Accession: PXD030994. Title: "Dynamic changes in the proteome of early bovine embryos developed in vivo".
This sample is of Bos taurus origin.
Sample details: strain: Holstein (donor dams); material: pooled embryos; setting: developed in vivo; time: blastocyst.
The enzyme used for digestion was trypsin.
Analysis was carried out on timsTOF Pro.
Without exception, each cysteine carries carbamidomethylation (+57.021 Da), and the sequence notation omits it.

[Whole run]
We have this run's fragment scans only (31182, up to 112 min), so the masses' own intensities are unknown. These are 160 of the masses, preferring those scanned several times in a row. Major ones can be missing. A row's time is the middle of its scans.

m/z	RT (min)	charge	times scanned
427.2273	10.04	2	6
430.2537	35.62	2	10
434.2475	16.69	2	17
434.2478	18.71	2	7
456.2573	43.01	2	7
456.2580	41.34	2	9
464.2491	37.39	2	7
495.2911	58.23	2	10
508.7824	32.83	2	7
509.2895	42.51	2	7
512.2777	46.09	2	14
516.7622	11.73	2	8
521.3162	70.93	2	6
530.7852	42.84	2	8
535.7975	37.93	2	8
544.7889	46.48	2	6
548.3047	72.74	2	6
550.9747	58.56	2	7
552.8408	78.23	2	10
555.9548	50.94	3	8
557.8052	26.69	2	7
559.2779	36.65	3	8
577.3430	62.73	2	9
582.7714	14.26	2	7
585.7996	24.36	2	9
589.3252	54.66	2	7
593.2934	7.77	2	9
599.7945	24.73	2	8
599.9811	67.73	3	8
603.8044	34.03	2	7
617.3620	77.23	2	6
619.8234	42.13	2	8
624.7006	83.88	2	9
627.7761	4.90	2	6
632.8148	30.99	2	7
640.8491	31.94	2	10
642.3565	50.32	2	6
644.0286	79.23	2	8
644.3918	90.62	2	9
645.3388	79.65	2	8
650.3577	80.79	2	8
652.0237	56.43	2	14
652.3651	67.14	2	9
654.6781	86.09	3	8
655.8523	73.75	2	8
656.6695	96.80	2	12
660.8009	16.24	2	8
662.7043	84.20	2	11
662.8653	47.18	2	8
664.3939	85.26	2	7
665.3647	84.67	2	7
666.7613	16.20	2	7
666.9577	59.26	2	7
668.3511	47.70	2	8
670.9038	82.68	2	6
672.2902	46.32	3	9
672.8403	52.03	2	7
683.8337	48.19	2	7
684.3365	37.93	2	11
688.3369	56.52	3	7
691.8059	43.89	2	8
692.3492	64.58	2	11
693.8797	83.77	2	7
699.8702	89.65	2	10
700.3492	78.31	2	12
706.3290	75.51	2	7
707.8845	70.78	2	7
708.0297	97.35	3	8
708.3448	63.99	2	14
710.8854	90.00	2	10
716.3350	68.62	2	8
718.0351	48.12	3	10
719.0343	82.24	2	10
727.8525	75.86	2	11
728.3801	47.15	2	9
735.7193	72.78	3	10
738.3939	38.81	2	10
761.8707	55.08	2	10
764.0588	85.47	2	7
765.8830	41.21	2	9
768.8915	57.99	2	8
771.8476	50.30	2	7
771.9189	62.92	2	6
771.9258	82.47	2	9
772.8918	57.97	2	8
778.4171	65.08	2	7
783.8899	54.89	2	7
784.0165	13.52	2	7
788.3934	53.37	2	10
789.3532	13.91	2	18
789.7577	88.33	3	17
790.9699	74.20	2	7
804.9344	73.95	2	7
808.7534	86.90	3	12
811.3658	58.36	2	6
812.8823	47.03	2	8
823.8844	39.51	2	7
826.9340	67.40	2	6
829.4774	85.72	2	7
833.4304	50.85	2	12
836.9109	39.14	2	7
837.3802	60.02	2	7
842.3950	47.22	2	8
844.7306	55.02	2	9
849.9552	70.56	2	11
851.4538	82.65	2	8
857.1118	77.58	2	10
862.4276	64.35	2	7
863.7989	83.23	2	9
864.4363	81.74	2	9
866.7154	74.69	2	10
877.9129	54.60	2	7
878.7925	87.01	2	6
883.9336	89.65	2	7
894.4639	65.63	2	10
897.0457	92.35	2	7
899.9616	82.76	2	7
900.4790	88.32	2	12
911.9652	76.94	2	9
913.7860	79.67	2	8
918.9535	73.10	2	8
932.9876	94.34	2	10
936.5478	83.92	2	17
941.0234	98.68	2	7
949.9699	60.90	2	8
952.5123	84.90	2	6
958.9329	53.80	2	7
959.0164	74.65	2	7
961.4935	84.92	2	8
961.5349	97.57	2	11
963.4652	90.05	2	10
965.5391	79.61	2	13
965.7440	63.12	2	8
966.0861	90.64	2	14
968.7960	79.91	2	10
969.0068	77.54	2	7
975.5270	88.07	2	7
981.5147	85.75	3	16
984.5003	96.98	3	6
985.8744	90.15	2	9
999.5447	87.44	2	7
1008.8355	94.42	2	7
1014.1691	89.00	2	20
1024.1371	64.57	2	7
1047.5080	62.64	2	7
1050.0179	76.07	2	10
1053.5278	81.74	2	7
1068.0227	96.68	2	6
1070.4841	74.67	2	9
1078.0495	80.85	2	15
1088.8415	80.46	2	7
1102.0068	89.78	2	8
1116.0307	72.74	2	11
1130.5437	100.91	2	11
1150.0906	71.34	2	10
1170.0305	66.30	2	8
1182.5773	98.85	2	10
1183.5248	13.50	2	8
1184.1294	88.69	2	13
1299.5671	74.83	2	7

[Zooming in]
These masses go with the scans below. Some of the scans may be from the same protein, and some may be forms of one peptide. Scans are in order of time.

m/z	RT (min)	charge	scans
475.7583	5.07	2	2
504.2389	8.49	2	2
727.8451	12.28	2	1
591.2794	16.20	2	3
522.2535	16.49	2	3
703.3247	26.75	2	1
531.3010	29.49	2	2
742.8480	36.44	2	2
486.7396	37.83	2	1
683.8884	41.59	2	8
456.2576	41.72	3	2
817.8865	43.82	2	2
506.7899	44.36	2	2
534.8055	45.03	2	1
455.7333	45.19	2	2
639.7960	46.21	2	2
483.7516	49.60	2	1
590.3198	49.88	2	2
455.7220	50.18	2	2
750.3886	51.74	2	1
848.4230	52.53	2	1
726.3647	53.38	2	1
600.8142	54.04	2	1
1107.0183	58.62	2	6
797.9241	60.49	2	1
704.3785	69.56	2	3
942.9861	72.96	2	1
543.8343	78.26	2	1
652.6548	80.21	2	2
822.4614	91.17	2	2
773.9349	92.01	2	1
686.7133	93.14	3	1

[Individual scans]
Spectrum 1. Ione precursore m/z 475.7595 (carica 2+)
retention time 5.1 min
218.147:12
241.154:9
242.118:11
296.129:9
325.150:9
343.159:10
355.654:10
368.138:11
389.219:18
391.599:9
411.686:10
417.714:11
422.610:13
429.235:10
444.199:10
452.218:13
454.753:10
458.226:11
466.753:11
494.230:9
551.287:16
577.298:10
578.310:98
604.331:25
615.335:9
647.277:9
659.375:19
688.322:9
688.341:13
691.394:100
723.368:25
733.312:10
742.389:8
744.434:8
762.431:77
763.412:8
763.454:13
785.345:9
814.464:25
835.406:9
Likeliest peptide: STAITTGTAK [fairly high]
What each peak is: y2+ = 218.147 | b3-H2O+ = 242.118 | prec-H2O++ = 466.753 | y6+ = 578.310 | y7+ = 691.394 | y8-H2O+ = 744.434 | y8+ = 762.431

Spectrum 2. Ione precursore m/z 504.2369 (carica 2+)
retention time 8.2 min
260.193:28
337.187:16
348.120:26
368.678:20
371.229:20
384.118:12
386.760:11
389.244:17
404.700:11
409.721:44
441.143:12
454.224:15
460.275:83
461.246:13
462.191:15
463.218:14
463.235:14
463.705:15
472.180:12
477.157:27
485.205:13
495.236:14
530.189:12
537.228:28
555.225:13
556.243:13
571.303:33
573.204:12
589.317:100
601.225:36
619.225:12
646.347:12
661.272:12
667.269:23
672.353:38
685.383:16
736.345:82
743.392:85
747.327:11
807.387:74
Likeliest peptide: EAAM[Oxidation]EAEIK [high]
What each peak is: y2+ = 260.193 | internal AM[Oxidation]E = 348.120 | y6++ = 368.678 | y3-H2O+ = 371.229 | y3+ = 389.244 | y4+ = 460.275 | prec-H2O++ = 495.236 | b5-H2O+ = 530.189 | y5-H2O+ = 571.303 | y5+ = 589.317 | b6-H2O+ = 601.225 | b6+ = 619.225 | y6-CH4SO+ = 672.353 | y6+ = 736.345 | y7-CH4SO+ = 743.392 | y7+ = 807.387

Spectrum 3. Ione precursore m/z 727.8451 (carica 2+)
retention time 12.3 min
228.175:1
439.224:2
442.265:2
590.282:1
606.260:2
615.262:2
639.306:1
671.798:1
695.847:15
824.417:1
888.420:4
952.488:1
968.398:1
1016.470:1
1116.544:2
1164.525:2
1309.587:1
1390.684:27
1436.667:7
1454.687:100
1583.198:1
Likeliest peptide: ILNEM[Oxidation]RDQYEK [fairly high]
What each peak is: y3+ = 439.224 | b9++ = 590.282 | y9-NH3++ = 606.260 | prec-CH4SO++ = 695.847 | b7+ = 888.420 | b8-CH4SO+ = 952.488 | y7-NH3+ = 968.398 | b8+ = 1016.470 | y9-CH4SO+ = 1164.525 | prec+ = 1454.687

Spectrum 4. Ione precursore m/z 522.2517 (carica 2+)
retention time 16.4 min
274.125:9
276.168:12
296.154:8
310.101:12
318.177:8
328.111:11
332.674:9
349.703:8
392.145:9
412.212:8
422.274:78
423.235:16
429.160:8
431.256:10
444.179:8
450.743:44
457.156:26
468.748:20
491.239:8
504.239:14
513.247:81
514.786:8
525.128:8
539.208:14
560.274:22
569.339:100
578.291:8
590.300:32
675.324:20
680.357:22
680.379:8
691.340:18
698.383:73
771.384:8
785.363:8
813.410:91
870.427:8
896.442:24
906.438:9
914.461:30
Likeliest peptide: ETDEFFKK [high]
What each peak is: internal FK = 276.168 | b3-H2O+ = 328.111 | internal DEF = 392.145 | y3+ = 422.274 | internal FFK = 423.235 | b4-H2O+ = 457.156 | prec-H2O++ = 513.247 | internal DEFF = 539.208 | y4+ = 569.339 | y5-H2O+ = 680.379 | y5+ = 698.383 | y6+ = 813.410 | y7-H2O+ = 896.442 | y7+ = 914.461

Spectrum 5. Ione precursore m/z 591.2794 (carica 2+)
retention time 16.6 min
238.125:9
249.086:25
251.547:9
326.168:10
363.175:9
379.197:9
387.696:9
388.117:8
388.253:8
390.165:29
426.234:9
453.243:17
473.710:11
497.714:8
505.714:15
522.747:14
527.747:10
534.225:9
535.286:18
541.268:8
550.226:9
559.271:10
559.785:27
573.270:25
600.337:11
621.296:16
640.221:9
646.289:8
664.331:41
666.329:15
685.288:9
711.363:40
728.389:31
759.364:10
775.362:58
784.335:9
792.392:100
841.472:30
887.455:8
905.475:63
Likeliest peptide: M[Oxidation]EIQEM[Oxidation]QLK [low]; M[Oxidation]ELQEM[Oxidation]QLK [very low]
The I/L forms fit the peaks equally well.
What each peak is, assuming the first: a2+ = 249.086 | b3-CH4SO+ = 326.168 | y6-H2O++ = 387.696 | y3+ = 388.253 | b3+ = 390.165 | y7++ = 453.243 | y4+ = 535.286 | y5-CH4SO+ = 600.337 | y5+ = 664.331 | y6-CH4SO+ = 728.389 | y6-NH3+ = 775.362 | y6+ = 792.392 | y7-CH4SO+ = 841.472 | y7-H2O+ = 887.455 | y7+ = 905.475

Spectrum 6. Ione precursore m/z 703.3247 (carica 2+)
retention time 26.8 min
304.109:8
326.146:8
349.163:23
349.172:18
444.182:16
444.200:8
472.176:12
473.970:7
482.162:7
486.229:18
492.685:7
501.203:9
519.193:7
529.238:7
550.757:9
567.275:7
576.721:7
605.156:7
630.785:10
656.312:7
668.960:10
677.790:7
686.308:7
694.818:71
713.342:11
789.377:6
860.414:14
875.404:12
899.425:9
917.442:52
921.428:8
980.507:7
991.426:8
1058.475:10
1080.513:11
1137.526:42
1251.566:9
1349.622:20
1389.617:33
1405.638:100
Likeliest peptide: GPNGYGFNLHSDK [high]
What each peak is: b4+ = 326.146 | y3+ = 349.172 | b5-NH3+ = 472.176 | y4+ = 486.229 | b10++ = 529.238 | prec-NH3++ = 694.818 | y6+ = 713.342 | y7+ = 860.414 | y8-H2O+ = 899.425 | y8+ = 917.442 | y9+ = 1080.513 | y10+ = 1137.526 | y11+ = 1251.566 | prec+ = 1405.638

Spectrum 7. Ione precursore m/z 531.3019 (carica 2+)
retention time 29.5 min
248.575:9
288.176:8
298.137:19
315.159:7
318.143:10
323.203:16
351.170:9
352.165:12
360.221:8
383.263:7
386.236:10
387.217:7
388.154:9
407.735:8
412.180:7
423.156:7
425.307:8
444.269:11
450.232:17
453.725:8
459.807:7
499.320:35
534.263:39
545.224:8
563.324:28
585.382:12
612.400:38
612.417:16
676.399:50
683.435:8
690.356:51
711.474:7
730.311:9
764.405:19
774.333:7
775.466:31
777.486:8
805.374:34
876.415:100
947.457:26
Likeliest peptide: ASQVLLVGM[Oxidation]K [high]
What each peak is: y3+ = 351.170 | y4-CH4SO+ = 386.236 | y4+ = 450.232 | y5-CH4SO+ = 499.320 | y5+ = 563.324 | y6-CH4SO+ = 612.400 | y6+ = 676.399 | y7-CH4SO+ = 711.474 | y7+ = 775.466

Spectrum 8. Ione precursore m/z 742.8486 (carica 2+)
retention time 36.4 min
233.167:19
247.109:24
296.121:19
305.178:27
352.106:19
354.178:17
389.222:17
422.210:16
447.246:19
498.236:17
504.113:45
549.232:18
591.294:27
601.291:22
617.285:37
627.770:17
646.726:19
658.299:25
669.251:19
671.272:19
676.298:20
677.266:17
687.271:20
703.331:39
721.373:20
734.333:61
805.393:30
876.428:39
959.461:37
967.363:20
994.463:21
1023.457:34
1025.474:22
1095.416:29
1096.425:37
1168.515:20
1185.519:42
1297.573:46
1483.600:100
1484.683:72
Likeliest peptide: VAQYM[Oxidation]ADVLEDSK [fairly high]
What each peak is: y5+ = 591.294 | prec-NH3++ = 734.333 | y7+ = 805.393 | y8+ = 876.428 | y9+ = 1023.457 | y10-H2O+ = 1168.515 | y11-NH3+ = 1297.573

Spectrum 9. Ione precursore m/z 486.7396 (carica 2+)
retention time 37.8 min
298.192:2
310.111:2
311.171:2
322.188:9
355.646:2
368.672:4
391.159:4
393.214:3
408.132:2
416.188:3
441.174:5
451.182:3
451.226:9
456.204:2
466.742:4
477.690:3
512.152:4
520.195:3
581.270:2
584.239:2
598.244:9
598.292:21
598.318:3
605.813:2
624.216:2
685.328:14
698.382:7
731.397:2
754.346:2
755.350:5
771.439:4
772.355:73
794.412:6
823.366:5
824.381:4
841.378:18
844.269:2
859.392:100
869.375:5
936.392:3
Likeliest peptide: ISSSFEFR [high]
What each peak is: y2+ = 322.188 | internal SSFE = 451.182 | y3+ = 451.226 | y4-NH3+ = 581.270 | y4+ = 598.292 | y5+ = 685.328 | y6-H2O+ = 754.346 | y6+ = 772.355 | y7-H2O+ = 841.378 | y7+ = 859.392

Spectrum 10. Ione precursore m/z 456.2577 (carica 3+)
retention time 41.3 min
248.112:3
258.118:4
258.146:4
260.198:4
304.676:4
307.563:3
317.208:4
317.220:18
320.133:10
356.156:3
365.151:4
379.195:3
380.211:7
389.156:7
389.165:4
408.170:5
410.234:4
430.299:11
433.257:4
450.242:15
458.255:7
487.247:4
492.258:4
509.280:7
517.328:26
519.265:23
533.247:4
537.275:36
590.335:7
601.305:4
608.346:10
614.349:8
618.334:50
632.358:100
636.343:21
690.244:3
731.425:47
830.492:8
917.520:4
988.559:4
Likeliest peptide: IQHASVVDSLGLK [high]
What each peak is: internal ASV = 258.146 | y2+ = 260.198 | y3+ = 317.220 | y4+ = 430.299 | b4+ = 450.242 | a5+ = 509.280 | y5+ = 517.328 | b5-H2O+ = 519.265 | b5+ = 537.275 | a6+ = 608.346 | y6-H2O+ = 614.349 | b6-H2O+ = 618.334 | y6+ = 632.358 | b6+ = 636.343 | y7+ = 731.425 | y8+ = 830.492 | y9+ = 917.520 | y10+ = 988.559

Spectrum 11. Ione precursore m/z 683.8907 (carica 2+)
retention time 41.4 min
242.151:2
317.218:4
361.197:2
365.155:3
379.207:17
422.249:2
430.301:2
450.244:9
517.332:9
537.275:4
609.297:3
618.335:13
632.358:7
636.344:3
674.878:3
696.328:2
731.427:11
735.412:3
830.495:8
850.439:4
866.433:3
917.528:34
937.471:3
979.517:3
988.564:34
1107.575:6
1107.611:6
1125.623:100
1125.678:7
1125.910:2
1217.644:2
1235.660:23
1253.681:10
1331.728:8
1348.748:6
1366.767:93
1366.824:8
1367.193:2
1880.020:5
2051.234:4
Same neutral mass as scan 10, at another charge and at about the same time. The peaks in common include scan 10's y3+, y4+, y5+, y6+, y7+, y8+, y9+ and y10+.
Likeliest peptide: IQHASVVDSLGLK [high]
What each peak is: b2+ = 242.151 | y3+ = 317.218 | b3-H2O+ = 361.197 | b3+ = 379.207 | a4+ = 422.249 | y4+ = 430.301 | b4+ = 450.244 | y5+ = 517.332 | b5+ = 537.275 | b6-H2O+ = 618.335 | y6+ = 632.358 | b6+ = 636.344 | prec-H2O++ = 674.878 | y7+ = 731.427 | b7+ = 735.412 | y8+ = 830.495 | b8+ = 850.439 | y9+ = 917.528 | b9+ = 937.471 | y10+ = 988.564 | b11+ = 1107.575 | y11-H2O+ = 1107.611 | y11+ = 1125.623 | y12-H2O+ = 1235.660 | y12+ = 1253.681 | prec+ = 1366.767

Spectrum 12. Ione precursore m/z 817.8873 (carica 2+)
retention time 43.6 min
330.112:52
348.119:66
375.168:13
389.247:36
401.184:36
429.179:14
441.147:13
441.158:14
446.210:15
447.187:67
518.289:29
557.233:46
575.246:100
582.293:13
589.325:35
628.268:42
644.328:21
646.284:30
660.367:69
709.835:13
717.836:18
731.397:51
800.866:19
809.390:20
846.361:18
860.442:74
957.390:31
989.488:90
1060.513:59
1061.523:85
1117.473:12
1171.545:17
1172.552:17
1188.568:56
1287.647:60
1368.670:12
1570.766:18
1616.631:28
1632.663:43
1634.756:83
Likeliest peptide: EAM[Oxidation]VQAEEAAAEITR [high]
What each peak is: b3-H2O+ = 330.112 | b3+ = 348.119 | internal M[Oxidation]VQ = 375.168 | y3+ = 389.247 | b4-H2O+ = 429.179 | b4+ = 447.187 | y4+ = 518.289 | b5-H2O+ = 557.233 | b5+ = 575.246 | y5+ = 589.325 | b6-H2O+ = 628.268 | y12++ = 644.328 | b6+ = 646.284 | y6+ = 660.367 | y13++ = 717.836 | y7+ = 731.397 | y8+ = 860.442 | b9-H2O+ = 957.390 | y9+ = 989.488 | y10+ = 1060.513 | b11+ = 1117.473 | y11-NH3+ = 1171.545 | y11-NH3+ M+1 = 1172.552 | y11+ = 1188.568 | y12+ = 1287.647 | prec+ = 1634.756

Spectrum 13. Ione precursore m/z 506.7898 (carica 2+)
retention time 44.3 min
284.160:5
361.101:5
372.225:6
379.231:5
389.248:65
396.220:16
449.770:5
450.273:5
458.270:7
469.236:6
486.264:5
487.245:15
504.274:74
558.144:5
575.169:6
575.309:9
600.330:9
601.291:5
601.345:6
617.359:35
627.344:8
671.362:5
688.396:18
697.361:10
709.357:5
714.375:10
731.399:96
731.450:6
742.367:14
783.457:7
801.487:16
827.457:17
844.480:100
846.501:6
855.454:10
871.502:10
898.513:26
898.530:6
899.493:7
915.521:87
Likeliest peptide: PALNLDTLR [high]
What each peak is: y3-NH3+ = 372.225 | y3+ = 389.248 | b4+ = 396.220 | y8++ = 458.270 | y4-H2O+ = 486.264 | y4-NH3+ = 487.245 | y4+ = 504.274 | y5-NH3+ = 600.330 | y5+ = 617.359 | y6-NH3+ = 714.375 | y6+ = 731.399 | y7-NH3+ = 827.457 | y7+ = 844.480 | y8+ = 915.521

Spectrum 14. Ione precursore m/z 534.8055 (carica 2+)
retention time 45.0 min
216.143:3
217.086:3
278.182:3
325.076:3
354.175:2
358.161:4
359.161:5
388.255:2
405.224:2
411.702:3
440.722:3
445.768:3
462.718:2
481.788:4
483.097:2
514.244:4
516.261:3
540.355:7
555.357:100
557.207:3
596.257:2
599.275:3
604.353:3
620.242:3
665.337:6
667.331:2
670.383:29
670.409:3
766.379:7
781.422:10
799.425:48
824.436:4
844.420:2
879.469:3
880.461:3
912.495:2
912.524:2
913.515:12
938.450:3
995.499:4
Likeliest peptide: GVIEDPALVR [fairly high]
What each peak is: y5++ = 278.182 | internal IED = 358.161 | b5+ = 514.244 | y5+ = 555.357 | y6+ = 670.383 | y7-H2O+ = 781.422 | y7+ = 799.425

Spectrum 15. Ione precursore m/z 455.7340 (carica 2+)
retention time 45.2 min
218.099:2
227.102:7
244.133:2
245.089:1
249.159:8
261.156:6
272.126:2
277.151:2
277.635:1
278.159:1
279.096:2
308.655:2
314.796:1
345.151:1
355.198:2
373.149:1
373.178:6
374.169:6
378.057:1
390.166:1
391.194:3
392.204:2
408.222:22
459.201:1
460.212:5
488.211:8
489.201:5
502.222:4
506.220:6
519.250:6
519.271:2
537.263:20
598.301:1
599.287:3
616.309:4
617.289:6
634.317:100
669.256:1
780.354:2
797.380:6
Likeliest peptide: LYPEFNK [high]
What each peak is: internal PE = 227.102 | a2+ = 249.159 | y2+ = 261.156 | b2+ = 277.151 | y5-H2O++ = 308.655 | internal PEF = 374.169 | internal YPE = 390.166 | y3-NH3+ = 391.194 | y3+ = 408.222 | internal PEFN = 488.211 | y4-H2O+ = 519.250 | y4+ = 537.263 | y5-H2O+ = 616.309 | y5-NH3+ = 617.289 | y5+ = 634.317 | y6-NH3+ = 780.354 | y6+ = 797.380

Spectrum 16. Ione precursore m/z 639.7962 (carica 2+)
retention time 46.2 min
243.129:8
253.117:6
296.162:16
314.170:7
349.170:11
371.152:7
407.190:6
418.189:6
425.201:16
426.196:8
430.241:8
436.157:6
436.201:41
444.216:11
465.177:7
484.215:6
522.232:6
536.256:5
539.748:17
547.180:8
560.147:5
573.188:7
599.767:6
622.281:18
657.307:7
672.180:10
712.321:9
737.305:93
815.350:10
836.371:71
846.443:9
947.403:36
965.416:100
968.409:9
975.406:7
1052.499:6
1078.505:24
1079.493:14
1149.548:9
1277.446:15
Likeliest peptide: EALEVDWSSDK [high]
What each peak is: b3-H2O+ = 296.162 | b3+ = 314.170 | y3+ = 349.170 | y4-H2O+ = 418.189 | b4-H2O+ = 425.201 | y4+ = 436.201 | y9++ = 539.748 | y5+ = 622.281 | b6+ = 657.307 | y6+ = 737.305 | y7+ = 836.371 | y8-H2O+ = 947.403 | y8+ = 965.416 | y9+ = 1078.505 | y10+ = 1149.548

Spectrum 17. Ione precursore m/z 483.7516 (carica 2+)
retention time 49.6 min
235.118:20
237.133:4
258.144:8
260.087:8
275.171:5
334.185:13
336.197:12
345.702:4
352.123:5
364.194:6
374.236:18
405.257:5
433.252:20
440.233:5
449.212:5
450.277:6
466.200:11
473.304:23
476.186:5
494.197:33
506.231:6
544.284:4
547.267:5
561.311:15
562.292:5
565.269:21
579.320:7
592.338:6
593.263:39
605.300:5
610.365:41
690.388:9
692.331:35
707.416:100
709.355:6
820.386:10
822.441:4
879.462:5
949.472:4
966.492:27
Likeliest peptide: SGDPHVVQK [high]
What each peak is: internal PH = 235.118 | internal HV = 237.133 | y2-NH3+ = 258.144 | b3+ = 260.087 | y2+ = 275.171 | internal PHV = 334.185 | y6-NH3++ = 345.702 | y3+ = 374.236 | internal PHVV = 433.252 | y8++ = 440.233 | internal DPHV = 449.212 | a5+ = 466.200 | y4+ = 473.304 | b5-H2O+ = 476.186 | b5+ = 494.197 | internal PHVVQ = 561.311 | a6+ = 565.269 | b6+ = 593.263 | y5+ = 610.365 | y6-NH3+ = 690.388 | b7+ = 692.331 | y6+ = 707.416 | b8+ = 820.386 | y7+ = 822.441 | y8+ = 879.462 | prec+ = 966.492

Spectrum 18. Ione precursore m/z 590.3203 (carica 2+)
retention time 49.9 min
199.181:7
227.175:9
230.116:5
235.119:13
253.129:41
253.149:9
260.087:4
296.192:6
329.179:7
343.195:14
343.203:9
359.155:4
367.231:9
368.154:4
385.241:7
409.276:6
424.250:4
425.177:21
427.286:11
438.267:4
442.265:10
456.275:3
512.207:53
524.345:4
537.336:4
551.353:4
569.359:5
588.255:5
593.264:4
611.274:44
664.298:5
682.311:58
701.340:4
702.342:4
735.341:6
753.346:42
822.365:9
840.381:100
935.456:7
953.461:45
Likeliest peptide: LLLSAAVSGDPH [high]
What each peak is: a2+ = 199.181 | b2+ = 227.175 | y2-H2O+ = 235.119 | y2+ = 253.129 | internal SGD = 260.087 | internal SAAV = 329.179 | internal LSAA = 343.195 | internal VSGD = 359.155 | y3+ = 368.154 | internal LLSA = 385.241 | b4-H2O+ = 409.276 | y4+ = 425.177 | b4+ = 427.286 | y5+ = 512.207 | b6-H2O+ = 551.353 | b6+ = 569.359 | y6-H2O+ = 593.264 | y6+ = 611.274 | y7-H2O+ = 664.298 | y7+ = 682.311 | y8-H2O+ = 735.341 | y8+ = 753.346 | y9-H2O+ = 822.365 | y9+ = 840.381 | y10-H2O+ = 935.456 | y10+ = 953.461

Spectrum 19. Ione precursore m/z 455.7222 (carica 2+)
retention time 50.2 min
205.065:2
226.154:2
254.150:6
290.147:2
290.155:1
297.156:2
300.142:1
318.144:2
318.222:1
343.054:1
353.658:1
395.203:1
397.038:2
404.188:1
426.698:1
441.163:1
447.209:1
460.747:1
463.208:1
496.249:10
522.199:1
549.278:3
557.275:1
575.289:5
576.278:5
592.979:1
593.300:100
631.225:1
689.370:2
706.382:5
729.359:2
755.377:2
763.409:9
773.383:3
Likeliest peptide: M[Oxidation]GLPTYGR [high]
What each peak is: b2+ = 205.065 | b3-CH4SO+ = 254.150 | a3+ = 290.155 | y5++ = 297.156 | b3-H2O+ = 300.142 | b3+ = 318.144 | y3+ = 395.203 | prec-NH3++ = 447.209 | y4+ = 496.249 | y5-H2O+ = 575.289 | y5-NH3+ = 576.278 | y5+ = 593.300 | y6-NH3+ = 689.370 | y6+ = 706.382 | y7+ = 763.409

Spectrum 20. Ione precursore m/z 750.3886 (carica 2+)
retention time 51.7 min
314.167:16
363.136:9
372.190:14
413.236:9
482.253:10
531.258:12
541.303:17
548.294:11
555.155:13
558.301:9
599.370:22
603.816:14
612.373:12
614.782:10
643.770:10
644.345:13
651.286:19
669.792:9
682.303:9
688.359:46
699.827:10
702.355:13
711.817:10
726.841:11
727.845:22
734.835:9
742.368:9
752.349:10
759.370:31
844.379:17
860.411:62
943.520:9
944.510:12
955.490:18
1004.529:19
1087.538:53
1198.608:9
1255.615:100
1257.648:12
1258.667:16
Likeliest peptide: LEAVNITDLNQNR [high]
What each peak is: b3+ = 314.167 | b4+ = 413.236 | y4+ = 531.258 | y5+ = 644.345 | y6+ = 759.370 | y7+ = 860.411 | y8-H2O+ = 955.490 | y9+ = 1087.538 | y11+ = 1257.648

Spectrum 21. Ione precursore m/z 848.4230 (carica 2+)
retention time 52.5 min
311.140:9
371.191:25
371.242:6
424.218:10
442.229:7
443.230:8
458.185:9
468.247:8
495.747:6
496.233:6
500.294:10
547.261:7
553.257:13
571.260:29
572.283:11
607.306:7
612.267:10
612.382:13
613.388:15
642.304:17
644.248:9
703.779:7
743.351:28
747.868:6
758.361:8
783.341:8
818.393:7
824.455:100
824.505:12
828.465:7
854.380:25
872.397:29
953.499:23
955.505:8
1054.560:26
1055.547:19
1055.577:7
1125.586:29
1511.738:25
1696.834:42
Likeliest peptide: ALEGAEATEPDLQVPR [high]
What each peak is: b4+ = 371.191 | y3+ = 371.242 | b5-H2O+ = 424.218 | b5+ = 442.229 | y8-H2O++ = 468.247 | b6-H2O+ = 553.257 | y5+ = 612.382 | b7+ = 642.304 | b8+ = 743.351 | y14-NH3++ = 747.868 | y7+ = 824.455 | b9-H2O+ = 854.380 | b9+ = 872.397 | y8+ = 953.499 | y9+ = 1054.560 | y10+ = 1125.586 | y14+ = 1511.738

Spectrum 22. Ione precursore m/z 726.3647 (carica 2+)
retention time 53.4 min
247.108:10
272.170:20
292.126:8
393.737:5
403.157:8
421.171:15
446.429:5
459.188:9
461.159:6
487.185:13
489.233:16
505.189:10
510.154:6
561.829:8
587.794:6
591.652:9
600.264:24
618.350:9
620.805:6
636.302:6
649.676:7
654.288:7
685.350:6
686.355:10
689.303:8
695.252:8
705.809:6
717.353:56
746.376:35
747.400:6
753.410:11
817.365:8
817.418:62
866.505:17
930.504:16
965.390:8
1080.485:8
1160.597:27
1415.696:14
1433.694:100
Likeliest peptide: QYETLAEM[Oxidation]VVPR [high]
What each peak is: internal M[Oxidation]V = 247.108 | y2+ = 272.170 | b2+ = 292.126 | b3-H2O+ = 403.157 | b3+ = 421.171 | b4-NH3+ = 505.189 | b6-NH3+ = 689.303 | prec-H2O++ = 717.353 | y6+ = 746.376 | b7-H2O+ = 817.365 | y7+ = 817.418 | y8-CH4SO+ = 866.505 | y8+ = 930.504 | b8-NH3+ = 965.390 | y10+ = 1160.597

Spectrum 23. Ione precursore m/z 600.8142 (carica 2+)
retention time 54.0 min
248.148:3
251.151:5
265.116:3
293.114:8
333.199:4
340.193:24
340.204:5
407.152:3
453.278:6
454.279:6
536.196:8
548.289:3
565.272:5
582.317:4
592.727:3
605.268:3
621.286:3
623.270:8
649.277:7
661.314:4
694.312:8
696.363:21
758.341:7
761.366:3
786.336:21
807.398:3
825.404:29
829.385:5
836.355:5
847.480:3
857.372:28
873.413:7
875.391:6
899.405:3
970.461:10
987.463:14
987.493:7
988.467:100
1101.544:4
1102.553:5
Likeliest peptide: VIYENEIHAL [high]
What each peak is: y3+ = 340.193 | internal YEN = 407.152 | y4+ = 453.278 | internal YENE = 536.196 | y5+ = 582.317 | y6+ = 696.363 | y7-H2O+ = 807.398 | y7+ = 825.404 | y8-H2O+ = 970.461 | y8+ = 988.467 | y9+ = 1101.544 | y9+ M+1 = 1102.553

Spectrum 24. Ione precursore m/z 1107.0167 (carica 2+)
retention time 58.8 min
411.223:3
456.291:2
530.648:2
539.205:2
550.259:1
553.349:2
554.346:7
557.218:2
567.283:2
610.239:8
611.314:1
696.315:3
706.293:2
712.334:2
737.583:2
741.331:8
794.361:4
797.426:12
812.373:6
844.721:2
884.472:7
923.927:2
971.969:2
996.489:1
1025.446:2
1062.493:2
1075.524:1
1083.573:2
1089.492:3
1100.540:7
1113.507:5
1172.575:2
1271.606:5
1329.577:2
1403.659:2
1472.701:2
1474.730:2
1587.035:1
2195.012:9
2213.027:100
Likeliest peptide: ENSPEALAETASESPM[Oxidation]PPLAR [fairly high]
What each peak is: internal PEAL = 411.223 | y4+ = 456.291 | b5-H2O+ = 539.205 | y5+ = 553.349 | b5+ = 557.218 | b6-H2O+ = 610.239 | b7+ = 741.331 | b8-H2O+ = 794.361 | y7+ = 797.426 | b8+ = 812.373 | y8+ = 884.472 | y9-NH3+ = 996.489 | b10-NH3+ = 1025.446 | y10+ = 1100.540 | b11+ = 1113.507 | b13+ = 1329.577 | y14+ = 1472.701 | prec+ = 2213.027

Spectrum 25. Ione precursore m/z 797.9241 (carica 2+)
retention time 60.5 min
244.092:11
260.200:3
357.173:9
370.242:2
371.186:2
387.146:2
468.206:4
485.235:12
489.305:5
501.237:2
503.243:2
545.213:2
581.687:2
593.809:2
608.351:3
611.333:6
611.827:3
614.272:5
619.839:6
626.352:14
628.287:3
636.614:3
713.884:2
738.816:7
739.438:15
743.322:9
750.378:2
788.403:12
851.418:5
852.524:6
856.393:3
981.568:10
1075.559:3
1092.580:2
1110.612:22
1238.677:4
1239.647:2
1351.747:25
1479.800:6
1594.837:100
Likeliest peptide: DQLQEELLHTQLK [high]
What each peak is: b2+ = 244.092 | y2+ = 260.200 | b3+ = 357.173 | y3-H2O+ = 370.242 | internal QEE = 387.146 | b4-NH3+ = 468.206 | b4+ = 485.235 | y4+ = 489.305 | y5-H2O+ = 608.351 | y10-NH3++ = 611.333 | b5+ = 614.272 | y10++ = 619.839 | y5+ = 626.352 | y6+ = 739.438 | b6+ = 743.322 | y7+ = 852.524 | b7+ = 856.393 | y8+ = 981.568 | y9+ = 1110.612 | y10+ = 1238.677 | y11+ = 1351.747 | y12+ = 1479.800 | prec+ = 1594.837

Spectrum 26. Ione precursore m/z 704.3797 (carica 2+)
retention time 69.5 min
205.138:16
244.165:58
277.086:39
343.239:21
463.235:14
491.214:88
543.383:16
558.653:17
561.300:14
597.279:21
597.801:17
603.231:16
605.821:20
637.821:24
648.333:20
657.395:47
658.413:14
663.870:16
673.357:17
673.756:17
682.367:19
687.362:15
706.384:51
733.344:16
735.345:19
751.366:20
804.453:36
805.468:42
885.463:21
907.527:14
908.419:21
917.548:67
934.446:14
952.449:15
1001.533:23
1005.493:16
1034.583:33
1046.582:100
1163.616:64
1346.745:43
Likeliest peptide: ITM[Oxidation]ELFSNIVPK [high]
What each peak is: y2+ = 244.165 | internal M[Oxidation]E = 277.086 | y3+ = 343.239 | b4+ = 491.214 | y6+ = 657.395 | b6+ = 751.366 | y7+ = 804.453 | y8+ = 917.548 | b8-H2O+ = 934.446 | b8+ = 952.449 | b9-CH4SO+ = 1001.533 | y9+ = 1046.582

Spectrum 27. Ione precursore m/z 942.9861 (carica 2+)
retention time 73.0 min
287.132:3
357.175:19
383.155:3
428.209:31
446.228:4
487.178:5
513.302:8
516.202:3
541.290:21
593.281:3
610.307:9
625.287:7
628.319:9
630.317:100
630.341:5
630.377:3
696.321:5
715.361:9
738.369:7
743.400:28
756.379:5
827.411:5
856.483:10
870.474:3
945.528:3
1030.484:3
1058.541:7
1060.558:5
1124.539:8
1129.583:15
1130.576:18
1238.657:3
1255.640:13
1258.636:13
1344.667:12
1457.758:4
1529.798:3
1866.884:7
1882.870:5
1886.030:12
Likeliest peptide: DQLALSQADSLLPSEAAR [high]
What each peak is: internal SQA = 287.132 | b3+ = 357.175 | b4+ = 428.209 | y4+ = 446.228 | a5+ = 513.302 | b5+ = 541.290 | b6-H2O+ = 610.307 | b6+ = 628.319 | y6+ = 630.317 | b7-H2O+ = 738.369 | y7+ = 743.400 | b7+ = 756.379 | b8+ = 827.411 | y8+ = 856.483 | y10+ = 1058.541 | b11-H2O+ = 1124.539 | y11+ = 1129.583 | b12+ = 1255.640 | y13+ = 1344.667 | y14+ = 1457.758

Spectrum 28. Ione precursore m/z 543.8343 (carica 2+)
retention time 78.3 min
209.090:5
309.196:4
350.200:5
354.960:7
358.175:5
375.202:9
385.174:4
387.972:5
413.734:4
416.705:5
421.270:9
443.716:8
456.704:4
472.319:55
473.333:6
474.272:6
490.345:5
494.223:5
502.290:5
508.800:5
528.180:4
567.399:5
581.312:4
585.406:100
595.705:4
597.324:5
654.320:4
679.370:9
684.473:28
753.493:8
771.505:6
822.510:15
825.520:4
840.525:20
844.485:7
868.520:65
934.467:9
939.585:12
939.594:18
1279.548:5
Likeliest peptide: FVS[Dehydrated]SVIALLR [medium]; FVSS[Dehydrated]VIALLR [very low]
The site of the modification is ambiguous.
What each peak is, assuming the first: y4+ = 472.319 | y5+ = 585.406 | y6+ = 684.473 | y7-H2O+ = 753.493 | y7+ = 771.505 | y8-H2O+ = 822.510 | y8+ = 840.525 | y9+ = 939.594

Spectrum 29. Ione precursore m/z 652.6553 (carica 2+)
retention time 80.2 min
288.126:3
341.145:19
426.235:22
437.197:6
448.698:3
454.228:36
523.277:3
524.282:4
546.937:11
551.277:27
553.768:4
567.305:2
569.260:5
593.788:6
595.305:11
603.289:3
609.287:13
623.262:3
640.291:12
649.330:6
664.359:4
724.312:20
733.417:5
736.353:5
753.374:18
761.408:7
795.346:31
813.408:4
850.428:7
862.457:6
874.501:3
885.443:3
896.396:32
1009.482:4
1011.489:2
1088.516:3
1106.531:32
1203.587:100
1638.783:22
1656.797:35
Likeliest peptide: no reliable match
Several fragments fit a peptide of similar m/z: DAIPENLPPLTADFAEDK (3+, m/z 652.65): y5+ = 609.287 | b6+ = 640.291 | y6+ = 724.312 | b7+ = 753.374 | b8+ = 850.428 | y8+ = 896.396 | y9+ = 1009.482 | y10+ = 1106.531 | y11+ = 1203.587

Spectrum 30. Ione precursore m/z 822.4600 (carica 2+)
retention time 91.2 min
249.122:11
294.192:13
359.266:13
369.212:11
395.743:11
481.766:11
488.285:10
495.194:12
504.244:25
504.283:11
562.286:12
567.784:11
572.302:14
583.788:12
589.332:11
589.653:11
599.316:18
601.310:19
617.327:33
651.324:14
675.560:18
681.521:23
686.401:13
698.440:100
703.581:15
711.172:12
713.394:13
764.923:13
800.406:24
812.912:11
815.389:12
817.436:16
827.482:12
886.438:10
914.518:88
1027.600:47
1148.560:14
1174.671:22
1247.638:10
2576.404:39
Likeliest peptide: ELINFLSEPEILVK [fairly high]
What each peak is: y3+ = 359.266 | internal LINF = 488.285 | a5+ = 589.332 | b5-H2O+ = 599.316 | b5+ = 617.327 | y6+ = 698.440 | b6-NH3+ = 713.394 | b7-NH3+ = 800.406 | b7+ = 817.436 | y7+ = 827.482 | y8+ = 914.518 | y9+ = 1027.600 | y10+ = 1174.671

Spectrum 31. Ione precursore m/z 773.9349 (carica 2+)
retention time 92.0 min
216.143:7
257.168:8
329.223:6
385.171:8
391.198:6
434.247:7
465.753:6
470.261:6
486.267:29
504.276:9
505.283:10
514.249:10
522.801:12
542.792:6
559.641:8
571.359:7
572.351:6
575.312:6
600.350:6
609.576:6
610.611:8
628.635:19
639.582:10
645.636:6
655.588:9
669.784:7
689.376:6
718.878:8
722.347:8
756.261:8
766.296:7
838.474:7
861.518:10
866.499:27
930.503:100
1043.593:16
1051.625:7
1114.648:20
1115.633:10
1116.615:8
Likeliest peptide: TLAFAIPM[Oxidation]IDAVLR [low]
What each peak is: y8++ = 465.753 | b5-H2O+ = 486.267 | b5+ = 504.276 | y8-CH4SO+ = 866.499 | y8+ = 930.503 | y9+ = 1043.593 | y10+ = 1114.648

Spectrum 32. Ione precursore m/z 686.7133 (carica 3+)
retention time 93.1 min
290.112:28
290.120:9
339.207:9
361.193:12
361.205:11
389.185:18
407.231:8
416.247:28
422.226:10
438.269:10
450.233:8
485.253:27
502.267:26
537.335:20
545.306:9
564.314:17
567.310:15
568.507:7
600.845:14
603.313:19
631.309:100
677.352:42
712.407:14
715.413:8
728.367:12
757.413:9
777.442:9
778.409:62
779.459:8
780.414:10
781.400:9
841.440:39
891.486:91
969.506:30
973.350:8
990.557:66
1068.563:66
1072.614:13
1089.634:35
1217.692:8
Likeliest peptide: AM[Oxidation]AVLEPLQVVITNFPATK [high]
What each peak is: b3+ = 290.120 | b4+ = 389.185 | y4+ = 416.247 | b5-CH4SO+ = 438.269 | b5+ = 502.267 | internal PLQVV = 537.335 | y5-H2O+ = 545.306 | b6-CH4SO+ = 567.310 | y11-NH3++ = 600.845 | a6+ = 603.313 | b6+ = 631.309 | y6+ = 677.352 | b7+ = 728.367 | b8-CH4SO+ = 777.442 | y7+ = 778.409 | b8+ = 841.440 | y8+ = 891.486 | b9+ = 969.506 | y9+ = 990.557 | b10+ = 1068.563 | y10-NH3+ = 1072.614 | y10+ = 1089.634 | y11+ = 1217.692

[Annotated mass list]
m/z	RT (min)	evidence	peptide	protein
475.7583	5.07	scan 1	STAITTGTAK	RALY
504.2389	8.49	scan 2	EAAM[Oxidation]EAEIK	TCERG1
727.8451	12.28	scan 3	ILNEM[Oxidation]RDQYEK	KRT14 of Homo sapiens (or a close relative), a contaminant
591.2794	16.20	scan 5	M[Oxidation]EIQEM[Oxidation]QLK (I or L uncertain)	TPM2
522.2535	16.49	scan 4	ETDEFFKK	NHERF1
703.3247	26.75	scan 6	GPNGYGFNLHSDK	NHERF1
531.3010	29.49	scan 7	ASQVLLVGM[Oxidation]K	SAE1
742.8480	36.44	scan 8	VAQYM[Oxidation]ADVLEDSK	ATP6V1C1
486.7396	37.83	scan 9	ISSSFEFR	SHBG
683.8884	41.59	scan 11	IQHASVVDSLGLK	ZP2
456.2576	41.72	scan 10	IQHASVVDSLGLK	ZP2
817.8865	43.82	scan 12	EAM[Oxidation]VQAEEAAAEITR	NOP56
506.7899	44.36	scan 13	PALNLDTLR	ZP2
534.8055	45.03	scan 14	GVIEDPALVR	NDUFB4
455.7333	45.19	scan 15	LYPEFNK	OVGP1
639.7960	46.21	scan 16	EALEVDWSSDK	SAE1
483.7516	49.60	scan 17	SGDPHVVQK	OVGP1
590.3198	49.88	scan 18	LLLSAAVSGDPH	OVGP1
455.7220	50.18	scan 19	M[Oxidation]GLPTYGR	OVGP1
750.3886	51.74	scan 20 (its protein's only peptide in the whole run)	LEAVNITDLNQNR	IL1RN (rests on one peptide)
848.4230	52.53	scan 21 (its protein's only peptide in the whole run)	ALEGAEATEPDLQVPR	SURF6 (rests on one peptide)
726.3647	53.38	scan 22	QYETLAEM[Oxidation]VVPR	ATP6V1C1
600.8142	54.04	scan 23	VIYENEIHAL	ZP2
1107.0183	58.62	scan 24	ENSPEALAETASESPM[Oxidation]PPLAR	NHERF1
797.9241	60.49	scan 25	DQLQEELLHTQLK	OPA1
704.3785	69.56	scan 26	ITM[Oxidation]ELFSNIVPK	RANBP2
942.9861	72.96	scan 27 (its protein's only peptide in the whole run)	DQLALSQADSLLPSEAAR	TIMM29 (rests on one peptide)
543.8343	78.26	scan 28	FVS[Dehydrated]SVIALLR (site uncertain)	OVGP1
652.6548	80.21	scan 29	unassigned	-
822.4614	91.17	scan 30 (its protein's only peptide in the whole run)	ELINFLSEPEILVK	RIMOC1 (rests on one peptide)
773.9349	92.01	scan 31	TLAFAIPM[Oxidation]IDAVLR (uncertain)	DDX24, if the peptide is right
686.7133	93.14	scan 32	AM[Oxidation]AVLEPLQVVITNFPATK	QARS1

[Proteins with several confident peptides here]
- Scans 4, 6 and 24: 3 peptides of Na(+)/H(+) exchange regulatory cofactor NHE-RF1 (NHERF1, Q3SZK8). These scans cover residues 168-180, 242-249 and 275-295 of its 368 residues.
- Scans 7 and 16: 2 peptides of SUMO-activating enzyme subunit 1 (SAE1, A2VE14). These scans cover residues 36-45 and 218-228 of its 346 residues.
- Scans 8 and 22: 2 peptides of V-type proton ATPase subunit C 1 (ATP6V1C1, P21282). These scans cover residues 72-84 and 200-211 of its 382 residues.
- Scans 10, 11, 13 and 23: 3 peptides of Zona pellucida sperm-binding protein 2 (ZP2, Q9BH10). These scans cover residues 68-80, 384-392 and 430-439 of its 713 residues.
- Scans 15, 17, 18, 19 and 28: 5 peptides of Oviduct-specific glycoprotein (OVGP1, Q28042). These scans cover residues 74-80, 117-126, 176-191 and 255-262 of its 537 residues.